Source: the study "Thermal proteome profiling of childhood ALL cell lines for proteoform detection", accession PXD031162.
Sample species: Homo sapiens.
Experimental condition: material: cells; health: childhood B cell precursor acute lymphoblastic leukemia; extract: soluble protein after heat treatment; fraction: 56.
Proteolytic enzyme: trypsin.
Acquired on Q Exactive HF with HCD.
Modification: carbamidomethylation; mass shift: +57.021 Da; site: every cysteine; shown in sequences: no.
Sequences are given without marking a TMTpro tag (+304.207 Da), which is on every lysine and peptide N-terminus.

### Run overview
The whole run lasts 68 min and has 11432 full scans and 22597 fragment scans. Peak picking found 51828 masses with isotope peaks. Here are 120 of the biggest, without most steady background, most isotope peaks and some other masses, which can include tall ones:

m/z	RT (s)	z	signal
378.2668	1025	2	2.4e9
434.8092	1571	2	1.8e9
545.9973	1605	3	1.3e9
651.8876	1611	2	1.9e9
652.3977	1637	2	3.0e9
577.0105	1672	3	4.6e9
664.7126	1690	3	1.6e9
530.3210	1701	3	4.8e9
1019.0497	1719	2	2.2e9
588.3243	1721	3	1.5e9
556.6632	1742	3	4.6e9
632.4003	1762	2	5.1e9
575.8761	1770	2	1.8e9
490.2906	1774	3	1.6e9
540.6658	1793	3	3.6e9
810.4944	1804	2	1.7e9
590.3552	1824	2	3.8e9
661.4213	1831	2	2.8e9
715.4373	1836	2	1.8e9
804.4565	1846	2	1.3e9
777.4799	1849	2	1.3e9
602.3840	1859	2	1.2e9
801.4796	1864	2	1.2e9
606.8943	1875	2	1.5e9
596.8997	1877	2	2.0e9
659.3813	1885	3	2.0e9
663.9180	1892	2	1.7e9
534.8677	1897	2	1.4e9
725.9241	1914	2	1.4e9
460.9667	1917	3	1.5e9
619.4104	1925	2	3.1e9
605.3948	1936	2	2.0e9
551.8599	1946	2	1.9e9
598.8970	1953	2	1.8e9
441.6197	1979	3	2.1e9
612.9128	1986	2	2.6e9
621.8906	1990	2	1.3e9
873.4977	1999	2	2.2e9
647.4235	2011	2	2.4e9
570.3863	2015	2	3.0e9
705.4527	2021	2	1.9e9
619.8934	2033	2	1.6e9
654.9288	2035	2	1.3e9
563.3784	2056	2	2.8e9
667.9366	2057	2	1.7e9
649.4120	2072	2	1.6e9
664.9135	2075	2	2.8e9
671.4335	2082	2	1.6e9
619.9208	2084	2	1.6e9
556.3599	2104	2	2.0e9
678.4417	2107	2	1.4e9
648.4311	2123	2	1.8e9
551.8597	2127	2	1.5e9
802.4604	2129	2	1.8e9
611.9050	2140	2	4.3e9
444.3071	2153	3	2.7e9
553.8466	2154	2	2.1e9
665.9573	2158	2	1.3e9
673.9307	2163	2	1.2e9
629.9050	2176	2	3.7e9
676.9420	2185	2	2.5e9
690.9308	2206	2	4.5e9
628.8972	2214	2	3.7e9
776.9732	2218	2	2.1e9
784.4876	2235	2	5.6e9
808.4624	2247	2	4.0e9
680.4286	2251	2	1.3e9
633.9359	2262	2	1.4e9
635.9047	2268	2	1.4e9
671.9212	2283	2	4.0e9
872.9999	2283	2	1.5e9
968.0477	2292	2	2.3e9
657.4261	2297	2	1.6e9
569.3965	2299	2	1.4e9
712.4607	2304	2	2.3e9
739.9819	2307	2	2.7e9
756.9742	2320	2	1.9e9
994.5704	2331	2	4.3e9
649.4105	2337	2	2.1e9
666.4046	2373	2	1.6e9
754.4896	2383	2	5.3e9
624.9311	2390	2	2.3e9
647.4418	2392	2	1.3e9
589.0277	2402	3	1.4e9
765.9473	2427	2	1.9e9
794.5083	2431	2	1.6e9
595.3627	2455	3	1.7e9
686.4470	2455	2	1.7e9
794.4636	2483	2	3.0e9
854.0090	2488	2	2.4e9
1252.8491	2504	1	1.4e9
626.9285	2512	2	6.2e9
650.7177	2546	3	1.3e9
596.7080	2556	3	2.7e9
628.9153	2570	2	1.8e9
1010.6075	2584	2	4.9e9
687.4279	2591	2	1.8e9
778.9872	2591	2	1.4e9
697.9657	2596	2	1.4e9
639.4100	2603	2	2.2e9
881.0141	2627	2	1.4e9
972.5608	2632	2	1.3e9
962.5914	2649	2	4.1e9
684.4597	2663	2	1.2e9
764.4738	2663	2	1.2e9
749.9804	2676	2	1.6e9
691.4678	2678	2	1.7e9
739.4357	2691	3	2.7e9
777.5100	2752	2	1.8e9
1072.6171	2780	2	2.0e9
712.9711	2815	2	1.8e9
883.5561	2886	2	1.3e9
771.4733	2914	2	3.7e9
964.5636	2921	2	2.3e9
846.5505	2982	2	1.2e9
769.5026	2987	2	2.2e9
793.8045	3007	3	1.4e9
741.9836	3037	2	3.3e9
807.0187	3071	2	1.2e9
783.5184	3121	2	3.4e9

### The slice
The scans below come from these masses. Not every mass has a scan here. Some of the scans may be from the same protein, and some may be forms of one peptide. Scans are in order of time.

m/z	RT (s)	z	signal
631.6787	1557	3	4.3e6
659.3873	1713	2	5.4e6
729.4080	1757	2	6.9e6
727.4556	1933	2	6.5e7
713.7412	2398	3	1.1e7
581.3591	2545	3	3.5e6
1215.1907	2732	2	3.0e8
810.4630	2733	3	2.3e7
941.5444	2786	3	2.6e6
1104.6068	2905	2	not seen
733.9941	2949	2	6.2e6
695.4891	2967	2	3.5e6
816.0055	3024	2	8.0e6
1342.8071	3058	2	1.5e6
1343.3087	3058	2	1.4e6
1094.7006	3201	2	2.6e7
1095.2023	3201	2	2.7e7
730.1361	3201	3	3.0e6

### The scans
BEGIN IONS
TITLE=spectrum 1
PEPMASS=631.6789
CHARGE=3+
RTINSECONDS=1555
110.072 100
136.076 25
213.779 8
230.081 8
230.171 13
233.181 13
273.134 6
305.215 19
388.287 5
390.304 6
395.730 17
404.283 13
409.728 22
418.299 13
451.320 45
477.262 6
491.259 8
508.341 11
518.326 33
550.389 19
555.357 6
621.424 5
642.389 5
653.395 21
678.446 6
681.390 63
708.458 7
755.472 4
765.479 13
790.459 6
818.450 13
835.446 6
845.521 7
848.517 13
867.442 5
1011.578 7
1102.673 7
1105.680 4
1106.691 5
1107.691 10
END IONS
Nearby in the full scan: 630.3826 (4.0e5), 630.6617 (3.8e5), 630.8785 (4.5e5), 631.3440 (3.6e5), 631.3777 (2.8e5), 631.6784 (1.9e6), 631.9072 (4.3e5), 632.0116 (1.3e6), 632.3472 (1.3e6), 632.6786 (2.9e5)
Hits:
- VNYHYM(+15.99)SQVK: 0.99
Protein: Dual E2 ubiquitin-conjugating enzyme/E3 ubiquitin-protein ligase BIRC6 (BIRC6, Q9NR09)
Marked peaks:
* 451.32 = y1
* 550.39 = y2
* 678.45 = y3
* 765.48 = y4
* 404.28 = b1
* 518.33 = b2
* 681.39 = b3
* 818.45 = b4
* 409.73 = b4++
* 491.26 = b5++
* 848.52 = y5-CH4SO
* 1011.58 = y6-CH4SO
* 653.40 = a3
* 110.07 = Imm-H
* 136.08 = Imm-Y
* 305.22 = intact tag

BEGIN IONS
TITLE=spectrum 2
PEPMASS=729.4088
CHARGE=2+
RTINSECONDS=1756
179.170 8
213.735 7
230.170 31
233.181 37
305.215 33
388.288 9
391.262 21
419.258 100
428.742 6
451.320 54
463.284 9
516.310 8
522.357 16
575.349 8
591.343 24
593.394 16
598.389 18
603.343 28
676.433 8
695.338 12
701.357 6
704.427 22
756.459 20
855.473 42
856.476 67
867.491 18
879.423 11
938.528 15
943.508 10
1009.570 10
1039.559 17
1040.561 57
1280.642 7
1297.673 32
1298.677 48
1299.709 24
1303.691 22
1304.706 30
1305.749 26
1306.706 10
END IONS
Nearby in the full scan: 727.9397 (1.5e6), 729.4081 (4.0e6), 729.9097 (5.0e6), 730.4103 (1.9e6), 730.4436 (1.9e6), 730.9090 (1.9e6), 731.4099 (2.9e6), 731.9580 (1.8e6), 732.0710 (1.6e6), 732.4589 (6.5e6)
Hits:
- NPSPCFK: 0.95
Protein: Dual E2 ubiquitin-conjugating enzyme/E3 ubiquitin-protein ligase BIRC6 (BIRC6, Q9NR09)
Marked peaks:
* 451.32 = y1
* 598.39 = y2
* 855.47 = y4
* 1039.56 = y6
* 419.26 = b1
* 516.31 = b2
* 603.34 = b3
* 391.26 = a1
* 575.35 = a3
* 305.22 = intact tag

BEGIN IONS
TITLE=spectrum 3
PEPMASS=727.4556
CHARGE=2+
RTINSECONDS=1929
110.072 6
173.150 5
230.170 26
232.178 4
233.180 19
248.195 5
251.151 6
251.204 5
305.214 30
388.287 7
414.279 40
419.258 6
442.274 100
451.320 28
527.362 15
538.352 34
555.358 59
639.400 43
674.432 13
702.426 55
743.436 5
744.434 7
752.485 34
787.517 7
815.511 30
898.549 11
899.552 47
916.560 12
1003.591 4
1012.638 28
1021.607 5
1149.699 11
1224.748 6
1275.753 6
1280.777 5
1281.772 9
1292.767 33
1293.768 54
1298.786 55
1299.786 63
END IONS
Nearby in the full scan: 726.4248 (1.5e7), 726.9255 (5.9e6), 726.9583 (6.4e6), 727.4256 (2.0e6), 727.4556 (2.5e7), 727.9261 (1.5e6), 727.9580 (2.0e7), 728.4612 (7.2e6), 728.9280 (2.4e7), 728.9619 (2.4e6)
Hits:
- HLFLTSK: 0.99
Protein: Obg-like ATPase 1 (OLA1, Q9NTK5)
Marked peaks:
* 451.32 = y1
* 538.35 = y2
* 639.40 = y3
* 752.49 = y4
* 899.55 = y5
* 1012.64 = y6
* 442.27 = b1
* 555.36 = b2
* 702.43 = b3
* 815.51 = b4
* 916.56 = b5
* 1003.59 = b6
* 898.55 = b5-H2O
* 414.28 = a1
* 527.36 = a2
* 674.43 = a3
* 787.52 = a4
* 110.07 = Imm-H
* 305.21 = intact tag

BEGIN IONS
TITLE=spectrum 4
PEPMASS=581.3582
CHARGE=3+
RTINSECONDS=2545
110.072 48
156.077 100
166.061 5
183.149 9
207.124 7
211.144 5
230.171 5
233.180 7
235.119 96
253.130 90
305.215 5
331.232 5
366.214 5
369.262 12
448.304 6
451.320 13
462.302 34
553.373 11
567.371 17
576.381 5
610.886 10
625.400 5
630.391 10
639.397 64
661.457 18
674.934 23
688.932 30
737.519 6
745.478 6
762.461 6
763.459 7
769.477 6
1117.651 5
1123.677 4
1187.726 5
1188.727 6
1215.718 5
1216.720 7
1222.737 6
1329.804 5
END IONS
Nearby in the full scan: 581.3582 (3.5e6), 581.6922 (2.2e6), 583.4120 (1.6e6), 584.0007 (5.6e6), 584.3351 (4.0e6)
Hits:
- KWPISGVLPH: 0.99
Protein: GDH/6PGL endoplasmic bifunctional protein (H6PD, O95479)
Marked peaks:
* 156.08 = y1
* 253.13 = y2
* 366.21 = y3
* 737.52 = b1
* 369.26 = b1++
* 462.30 = b2++
* 567.37 = b4++
* 610.89 = b5++
* 639.40 = b6++
* 688.93 = b7++
* 745.48 = b8++
* 235.12 = y2-H2O
* 630.39 = b6-H2O++
* 183.15 = internal PI-CO
* 211.14 = internal PI
* 110.07 = Imm-H
* 305.22 = intact tag

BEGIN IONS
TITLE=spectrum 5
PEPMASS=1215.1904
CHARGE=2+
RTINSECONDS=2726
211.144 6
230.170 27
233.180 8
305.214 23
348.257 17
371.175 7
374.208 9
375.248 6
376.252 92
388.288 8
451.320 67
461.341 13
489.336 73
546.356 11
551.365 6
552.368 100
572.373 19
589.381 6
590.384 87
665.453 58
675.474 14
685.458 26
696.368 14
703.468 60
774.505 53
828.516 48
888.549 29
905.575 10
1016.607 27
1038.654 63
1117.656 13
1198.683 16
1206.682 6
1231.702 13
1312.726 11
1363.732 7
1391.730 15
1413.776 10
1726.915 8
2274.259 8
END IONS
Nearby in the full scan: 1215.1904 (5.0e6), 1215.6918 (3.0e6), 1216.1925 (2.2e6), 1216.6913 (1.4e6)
Hits:
- AITIANQTNCPLYITK: 0.99
Protein: Dihydropyrimidinase-related protein 2 (DPYSL2, Q16555)
Marked peaks:
* 451.32 = y1
* 552.37 = y2
* 665.45 = y3
* 828.52 = y4
* 1038.65 = y6
* 1198.68 = y7
* 1312.73 = y8
* 1413.78 = y9
* 1726.92 = y12
* 376.25 = b1
* 489.34 = b2
* 590.38 = b3
* 703.47 = b4
* 774.51 = b5
* 888.55 = b6
* 1016.61 = b7
* 1117.66 = b8
* 1231.70 = b9
* 1391.73 = b10
* 572.37 = b3-H2O
* 685.46 = b4-H2O
* 348.26 = a1
* 461.34 = a2
* 675.47 = a4
* 1363.73 = a10
* 1206.68 = precursor-NH3++
* 211.14 = internal PL
* 371.18 = internal CPL
* 374.21 = internal PLY
* 305.21 = intact tag

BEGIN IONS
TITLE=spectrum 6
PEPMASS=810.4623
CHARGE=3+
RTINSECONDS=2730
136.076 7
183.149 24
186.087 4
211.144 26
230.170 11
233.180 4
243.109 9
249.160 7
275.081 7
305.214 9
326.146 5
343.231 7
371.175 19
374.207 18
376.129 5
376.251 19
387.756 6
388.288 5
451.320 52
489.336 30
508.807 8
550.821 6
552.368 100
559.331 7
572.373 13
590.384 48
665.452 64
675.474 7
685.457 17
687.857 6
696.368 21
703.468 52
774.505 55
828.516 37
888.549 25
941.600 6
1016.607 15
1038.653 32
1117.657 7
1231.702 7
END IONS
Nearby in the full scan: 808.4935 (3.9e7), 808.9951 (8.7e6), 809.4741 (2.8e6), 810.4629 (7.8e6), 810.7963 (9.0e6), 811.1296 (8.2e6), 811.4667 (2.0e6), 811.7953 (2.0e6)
Same neutral mass as scan 5, in a different charge state and at about the same time. The peaks in common include scan 5's b7, b8, b9, y1, y2, y3, y4 and y6.
Hits:
- AITIANQTNCPLYITK: 0.99
Protein: Dihydropyrimidinase-related protein 2 (DPYSL2, Q16555)
Marked peaks:
* 451.32 = y1
* 552.37 = y2
* 665.45 = y3
* 828.52 = y4
* 941.60 = y5
* 1038.65 = y6
* 376.25 = b1
* 489.34 = b2
* 590.38 = b3
* 703.47 = b4
* 774.51 = b5
* 888.55 = b6
* 1016.61 = b7
* 1117.66 = b8
* 1231.70 = b9
* 572.37 = b3-H2O
* 685.46 = b4-H2O
* 675.47 = a4
* 183.15 = internal PL-CO
* 186.09 = internal AN
* 211.14 = internal PL
* 243.11 = internal NQ
* 275.08 = internal NC
* 371.18 = internal CPL
* 374.21 = internal PLY
* 376.13 = internal TNC
* 136.08 = Imm-Y
* 305.21 = intact tag

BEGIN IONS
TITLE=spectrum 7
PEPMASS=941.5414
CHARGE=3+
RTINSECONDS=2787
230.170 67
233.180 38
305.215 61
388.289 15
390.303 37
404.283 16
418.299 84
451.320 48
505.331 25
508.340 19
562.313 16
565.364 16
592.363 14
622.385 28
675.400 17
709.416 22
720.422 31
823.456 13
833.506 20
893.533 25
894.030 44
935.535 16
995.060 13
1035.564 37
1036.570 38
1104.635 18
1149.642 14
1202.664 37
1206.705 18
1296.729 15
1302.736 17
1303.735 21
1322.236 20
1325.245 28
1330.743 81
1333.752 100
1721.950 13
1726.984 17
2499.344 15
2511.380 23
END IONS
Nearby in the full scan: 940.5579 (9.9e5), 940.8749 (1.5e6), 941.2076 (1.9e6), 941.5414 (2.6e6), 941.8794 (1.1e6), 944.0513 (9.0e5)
Hits:
- LSSQISDLLTRPTPALNSGGGK picked at isotope +2: 0.99
Protein: Protein lin-54 homolog (LIN54, Q6MZP7)
Marked peaks:
* 451.32 = y1
* 508.34 = y2
* 565.36 = y3
* 622.39 = y4
* 709.42 = y5
* 823.46 = y6
* 1104.64 = y9
* 1302.74 = y11
* 893.53 = y15++
* 418.30 = b1
* 505.33 = b2
* 592.36 = b3
* 720.42 = b4
* 833.51 = b5
* 1035.56 = b7
* 1149.64 = y20-H2O++
* 390.30 = a1
* 305.22 = intact tag
* 894.03 = y15++ iso1
* 1036.57 = b7 iso1
* 1303.74 = y11 iso1

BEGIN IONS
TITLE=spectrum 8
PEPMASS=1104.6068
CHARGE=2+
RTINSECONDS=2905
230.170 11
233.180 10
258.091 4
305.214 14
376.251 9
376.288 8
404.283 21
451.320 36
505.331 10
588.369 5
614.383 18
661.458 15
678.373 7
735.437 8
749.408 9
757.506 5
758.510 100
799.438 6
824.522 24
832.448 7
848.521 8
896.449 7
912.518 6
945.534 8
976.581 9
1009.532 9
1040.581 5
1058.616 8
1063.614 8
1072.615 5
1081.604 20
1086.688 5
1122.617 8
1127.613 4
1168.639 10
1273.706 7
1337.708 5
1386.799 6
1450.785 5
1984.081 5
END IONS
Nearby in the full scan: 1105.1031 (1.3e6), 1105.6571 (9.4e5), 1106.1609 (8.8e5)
Hits:
- VTM(+15.99)FLQSPCPLYK: 0.99
Protein: Dual E2 ubiquitin-conjugating enzyme/E3 ubiquitin-protein ligase BIRC6 (BIRC6, Q9NR09)
Marked peaks:
* 451.32 = y1
* 614.38 = y2
* 824.52 = y4
* 1081.60 = y6
* 1168.64 = y7
* 404.28 = b1
* 505.33 = b2
* 799.44 = b4
* 912.52 = b5
* 1040.58 = b6
* 1127.61 = b7
* 588.37 = b3-CH4SO
* 735.44 = b4-CH4SO
* 848.52 = b5-CH4SO
* 976.58 = b6-CH4SO
* 1063.61 = b7-CH4SO
* 376.29 = a1
* 1072.62 = precursor-CH4SO++
* 305.21 = intact tag

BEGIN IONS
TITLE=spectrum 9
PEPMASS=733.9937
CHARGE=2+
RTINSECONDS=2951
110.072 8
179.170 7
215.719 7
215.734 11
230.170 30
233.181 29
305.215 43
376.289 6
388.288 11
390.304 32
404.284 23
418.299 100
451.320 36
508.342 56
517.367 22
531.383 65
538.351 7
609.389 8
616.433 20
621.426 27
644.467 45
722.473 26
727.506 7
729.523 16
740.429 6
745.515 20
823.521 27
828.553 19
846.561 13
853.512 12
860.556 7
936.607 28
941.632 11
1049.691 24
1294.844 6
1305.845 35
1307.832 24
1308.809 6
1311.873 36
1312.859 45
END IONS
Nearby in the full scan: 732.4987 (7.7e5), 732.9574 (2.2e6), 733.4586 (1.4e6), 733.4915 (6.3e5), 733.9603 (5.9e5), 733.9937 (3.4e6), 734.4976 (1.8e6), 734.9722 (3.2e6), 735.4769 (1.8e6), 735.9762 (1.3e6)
Hits:
- LILTTLGK: 0.99
Protein: Protein lin-54 homolog (LIN54, Q6MZP7)
Marked peaks:
* 451.32 = y1
* 508.34 = y2
* 621.43 = y3
* 722.47 = y4
* 823.52 = y5
* 936.61 = y6
* 1049.69 = y7
* 418.30 = b1
* 531.38 = b2
* 644.47 = b3
* 745.52 = b4
* 846.56 = b5
* 727.51 = b4-H2O
* 828.55 = b5-H2O
* 941.63 = b6-H2O
* 390.30 = a1
* 305.22 = intact tag

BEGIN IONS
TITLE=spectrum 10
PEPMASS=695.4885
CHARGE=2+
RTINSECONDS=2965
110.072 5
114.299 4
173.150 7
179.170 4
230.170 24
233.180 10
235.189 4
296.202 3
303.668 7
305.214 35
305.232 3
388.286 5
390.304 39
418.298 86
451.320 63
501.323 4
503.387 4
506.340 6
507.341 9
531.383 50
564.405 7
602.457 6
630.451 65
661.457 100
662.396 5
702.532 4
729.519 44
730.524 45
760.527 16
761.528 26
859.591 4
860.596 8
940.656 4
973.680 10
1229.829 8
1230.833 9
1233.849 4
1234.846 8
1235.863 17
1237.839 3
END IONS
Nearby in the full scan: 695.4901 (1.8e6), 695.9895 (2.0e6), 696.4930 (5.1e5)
Hits:
- IIVVPLK: 0.98
Protein: Kinesin-like protein KIF13A (KIF13A, Q9H1H9)
Marked peaks:
* 451.32 = y1
* 564.41 = y2
* 661.46 = y3
* 760.53 = y4
* 859.59 = y5
* 418.30 = b1
* 531.38 = b2
* 630.45 = b3
* 729.52 = b4
* 390.30 = a1
* 503.39 = a2
* 602.46 = a3
* 305.21 = intact tag

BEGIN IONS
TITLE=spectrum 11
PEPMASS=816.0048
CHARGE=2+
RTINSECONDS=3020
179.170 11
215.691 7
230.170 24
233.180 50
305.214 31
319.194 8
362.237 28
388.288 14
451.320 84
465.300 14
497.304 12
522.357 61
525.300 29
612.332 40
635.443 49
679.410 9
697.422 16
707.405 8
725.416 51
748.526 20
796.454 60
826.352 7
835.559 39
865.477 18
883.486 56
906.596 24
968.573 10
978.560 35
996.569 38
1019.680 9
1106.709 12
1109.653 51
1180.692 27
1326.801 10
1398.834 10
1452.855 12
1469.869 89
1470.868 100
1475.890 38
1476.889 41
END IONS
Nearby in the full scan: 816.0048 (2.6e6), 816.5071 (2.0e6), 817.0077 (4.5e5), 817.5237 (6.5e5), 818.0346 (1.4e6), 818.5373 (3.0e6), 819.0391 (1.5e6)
Hits:
- GYSLASLLAK: 0.99
Protein: Dual E2 ubiquitin-conjugating enzyme/E3 ubiquitin-protein ligase BIRC6 (BIRC6, Q9NR09)
Marked peaks:
* 451.32 = y1
* 522.36 = y2
* 635.44 = y3
* 748.53 = y4
* 835.56 = y5
* 906.60 = y6
* 1019.68 = y7
* 1106.71 = y8
* 362.24 = b1
* 525.30 = b2
* 612.33 = b3
* 725.42 = b4
* 796.45 = b5
* 883.49 = b6
* 996.57 = b7
* 1109.65 = b8
* 1180.69 = b9
* 707.41 = b4-H2O
* 865.48 = b6-H2O
* 978.56 = b7-H2O
* 497.30 = a2
* 697.42 = a4
* 968.57 = a7
* 305.21 = intact tag

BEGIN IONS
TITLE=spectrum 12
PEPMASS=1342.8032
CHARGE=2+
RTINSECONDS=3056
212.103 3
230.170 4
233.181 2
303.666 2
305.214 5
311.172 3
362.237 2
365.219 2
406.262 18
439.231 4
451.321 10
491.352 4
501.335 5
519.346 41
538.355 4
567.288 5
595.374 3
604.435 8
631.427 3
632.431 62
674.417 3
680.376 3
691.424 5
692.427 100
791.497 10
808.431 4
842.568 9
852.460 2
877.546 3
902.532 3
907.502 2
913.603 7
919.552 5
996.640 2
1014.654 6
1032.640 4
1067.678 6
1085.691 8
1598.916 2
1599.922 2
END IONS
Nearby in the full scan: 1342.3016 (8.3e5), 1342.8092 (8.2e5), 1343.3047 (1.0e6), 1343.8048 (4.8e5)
Hits:
- TIIPLATAPNVQQIQVPGSK picked at isotope +1: 0.90
Protein: Protein lin-54 homolog (LIN54, Q6MZP7)
Marked peaks:
* 451.32 = y1
* 538.36 = y2
* 595.37 = y3
* 692.43 = y4
* 791.50 = y5
* 919.55 = y6
* 1032.64 = y7
* 1598.92 = y12
* 406.26 = b1
* 519.35 = b2
* 632.43 = b3
* 842.57 = b5
* 913.60 = b6
* 1014.65 = b7
* 1085.69 = b8
* 674.42 = y4-H2O
* 902.53 = y6-NH3
* 501.34 = b2-H2O
* 996.64 = b7-H2O
* 1067.68 = b8-H2O
* 491.35 = a2
* 604.44 = a3
* 212.10 = internal PN
* 311.17 = internal PNV
* 439.23 = internal PNVQ
* 567.29 = internal PNVQQ
* 680.38 = internal PNVQQI
* 305.21 = intact tag
* 1599.92 = y12 iso1

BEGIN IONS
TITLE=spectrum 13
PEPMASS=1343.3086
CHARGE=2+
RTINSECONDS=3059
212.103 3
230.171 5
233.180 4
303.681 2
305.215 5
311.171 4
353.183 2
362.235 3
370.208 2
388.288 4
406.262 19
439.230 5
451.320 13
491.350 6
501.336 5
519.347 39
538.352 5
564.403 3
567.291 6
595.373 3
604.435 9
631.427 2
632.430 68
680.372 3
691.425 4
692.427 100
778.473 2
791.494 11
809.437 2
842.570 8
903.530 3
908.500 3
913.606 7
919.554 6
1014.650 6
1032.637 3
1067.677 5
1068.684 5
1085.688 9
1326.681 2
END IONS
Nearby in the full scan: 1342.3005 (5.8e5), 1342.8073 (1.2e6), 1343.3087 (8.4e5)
Hits:
- TIIPLATAPNVQQIQVPGSK picked at isotope +2: 0.99
Protein: Protein lin-54 homolog (LIN54, Q6MZP7)
Marked peaks:
* 451.32 = y1
* 538.35 = y2
* 595.37 = y3
* 692.43 = y4
* 791.49 = y5
* 919.55 = y6
* 1032.64 = y7
* 406.26 = b1
* 519.35 = b2
* 632.43 = b3
* 842.57 = b5
* 913.61 = b6
* 1014.65 = b7
* 1085.69 = b8
* 501.34 = b2-H2O
* 1067.68 = b8-H2O
* 491.35 = a2
* 604.44 = a3
* 212.10 = internal PN
* 311.17 = internal PNV
* 370.21 = internal QQI
* 439.23 = internal PNVQ
* 567.29 = internal PNVQQ
* 680.37 = internal PNVQQI
* 305.22 = intact tag
* 1068.68 = b8-H2O iso1

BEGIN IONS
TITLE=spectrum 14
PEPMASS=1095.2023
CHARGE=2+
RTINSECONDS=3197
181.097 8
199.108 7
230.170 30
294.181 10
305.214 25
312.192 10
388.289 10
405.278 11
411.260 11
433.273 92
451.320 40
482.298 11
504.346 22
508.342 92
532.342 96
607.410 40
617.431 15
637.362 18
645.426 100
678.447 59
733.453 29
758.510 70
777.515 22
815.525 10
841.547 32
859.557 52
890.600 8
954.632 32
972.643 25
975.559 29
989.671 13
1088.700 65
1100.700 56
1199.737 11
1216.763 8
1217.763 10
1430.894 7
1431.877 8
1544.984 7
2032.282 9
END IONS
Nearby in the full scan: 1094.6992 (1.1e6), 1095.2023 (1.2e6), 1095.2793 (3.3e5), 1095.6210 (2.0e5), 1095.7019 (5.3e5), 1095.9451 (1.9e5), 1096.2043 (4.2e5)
Hits:
- QVILTLQPTLVAVGK picked at isotope +1: 0.99
Protein: Intercellular adhesion molecule 2 (ICAM2, P13598)
Marked peaks:
* 451.32 = y1
* 508.34 = y2
* 607.41 = y3
* 678.45 = y4
* 777.52 = y5
* 890.60 = y6
* 1088.70 = y8
* 1216.76 = y9
* 1430.89 = y11
* 433.27 = b1
* 532.34 = b2
* 645.43 = b3
* 758.51 = b4
* 859.56 = b5
* 972.64 = b6
* 1100.70 = b7
* 1199.74 = y9-NH3
* 841.55 = b5-H2O
* 954.63 = b6-H2O
* 405.28 = a1
* 504.35 = a2
* 617.43 = a3
* 181.10 = internal PT-H2O
* 199.11 = internal PT
* 294.18 = internal PTL-H2O
* 312.19 = internal PTL
* 411.26 = internal PTLV
* 482.30 = internal PTLVA
* 305.21 = intact tag
* 1217.76 = y9 iso1

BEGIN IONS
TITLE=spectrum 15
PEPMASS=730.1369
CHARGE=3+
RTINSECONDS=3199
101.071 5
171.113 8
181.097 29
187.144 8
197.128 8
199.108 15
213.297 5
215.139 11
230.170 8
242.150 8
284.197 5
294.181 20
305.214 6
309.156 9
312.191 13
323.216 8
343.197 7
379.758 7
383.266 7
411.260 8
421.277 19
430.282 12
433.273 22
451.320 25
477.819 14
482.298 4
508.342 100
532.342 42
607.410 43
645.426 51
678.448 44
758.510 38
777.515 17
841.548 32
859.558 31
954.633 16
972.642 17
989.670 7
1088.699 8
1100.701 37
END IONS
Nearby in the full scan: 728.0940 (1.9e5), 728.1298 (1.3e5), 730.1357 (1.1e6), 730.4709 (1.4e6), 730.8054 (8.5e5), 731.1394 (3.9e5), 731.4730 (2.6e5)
Hits:
- QVILTLQPTLVAVGK: 0.99
Protein: Intercellular adhesion molecule 2 (ICAM2, P13598)
Marked peaks:
* 451.32 = y1
* 508.34 = y2
* 607.41 = y3
* 678.45 = y4
* 777.52 = y5
* 1088.70 = y8
* 433.27 = b1
* 532.34 = b2
* 645.43 = b3
* 758.51 = b4
* 859.56 = b5
* 972.64 = b6
* 1100.70 = b7
* 841.55 = b5-H2O
* 954.63 = b6-H2O
* 171.11 = internal VA
* 181.10 = internal PT-H2O
* 187.14 = internal LT-CO
* 197.13 = internal LT-H2O
* 199.11 = internal PT
* 215.14 = internal LT
* 242.15 = internal LQ
* 284.20 = internal LVA
* 294.18 = internal PTL-H2O
* 312.19 = internal PTL
* 343.20 = internal TLQ
* 383.27 = internal LVAV
* 411.26 = internal PTLV
* 482.30 = internal PTLVA
* 101.07 = Imm-Q
* 305.21 = intact tag

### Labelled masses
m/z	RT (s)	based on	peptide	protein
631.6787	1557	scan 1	VNYHYM(+15.99)SQVK	BIRC6
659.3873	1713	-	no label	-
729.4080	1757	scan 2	NPSPCFK	BIRC6
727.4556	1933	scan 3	HLFLTSK	OLA1
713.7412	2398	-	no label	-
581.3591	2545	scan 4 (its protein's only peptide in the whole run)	KWPISGVLPH	H6PD (rests on one peptide)
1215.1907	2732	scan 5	AITIANQTNCPLYITK	DPYSL2
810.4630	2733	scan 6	AITIANQTNCPLYITK	DPYSL2
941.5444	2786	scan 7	LSSQISDLLTRPTPALNSGGGK picked at isotope +2	LIN54
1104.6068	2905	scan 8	VTM(+15.99)FLQSPCPLYK	BIRC6
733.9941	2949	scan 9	LILTTLGK	LIN54
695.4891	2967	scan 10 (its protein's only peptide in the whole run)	IIVVPLK	KIF13A (rests on one peptide)
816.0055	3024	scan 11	GYSLASLLAK	BIRC6
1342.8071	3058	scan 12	TIIPLATAPNVQQIQVPGSK picked at isotope +1	LIN54
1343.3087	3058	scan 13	TIIPLATAPNVQQIQVPGSK picked at isotope +2	LIN54
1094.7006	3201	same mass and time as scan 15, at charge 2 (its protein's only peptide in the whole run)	QVILTLQPTLVAVGK	ICAM2 (rests on one peptide)
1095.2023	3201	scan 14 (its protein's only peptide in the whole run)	QVILTLQPTLVAVGK picked at isotope +1	ICAM2 (rests on one peptide)
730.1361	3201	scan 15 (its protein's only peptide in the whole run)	QVILTLQPTLVAVGK	ICAM2 (rests on one peptide)

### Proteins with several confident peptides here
- Scans 1, 2, 8 and 11: 4 peptides of Dual E2 ubiquitin-conjugating enzyme/E3 ubiquitin-protein ligase BIRC6 (BIRC6, Q9NR09). These scans cover residues 1256-1265, 3822-3834, 4555-4564 and 4746-4752 of its 4857 residues.
- Scans 7, 9, 12 and 13: 3 peptides of Protein lin-54 homolog (LIN54, Q6MZP7). These scans cover residues 140-147, 338-357 and 662-683 of its 749 residues.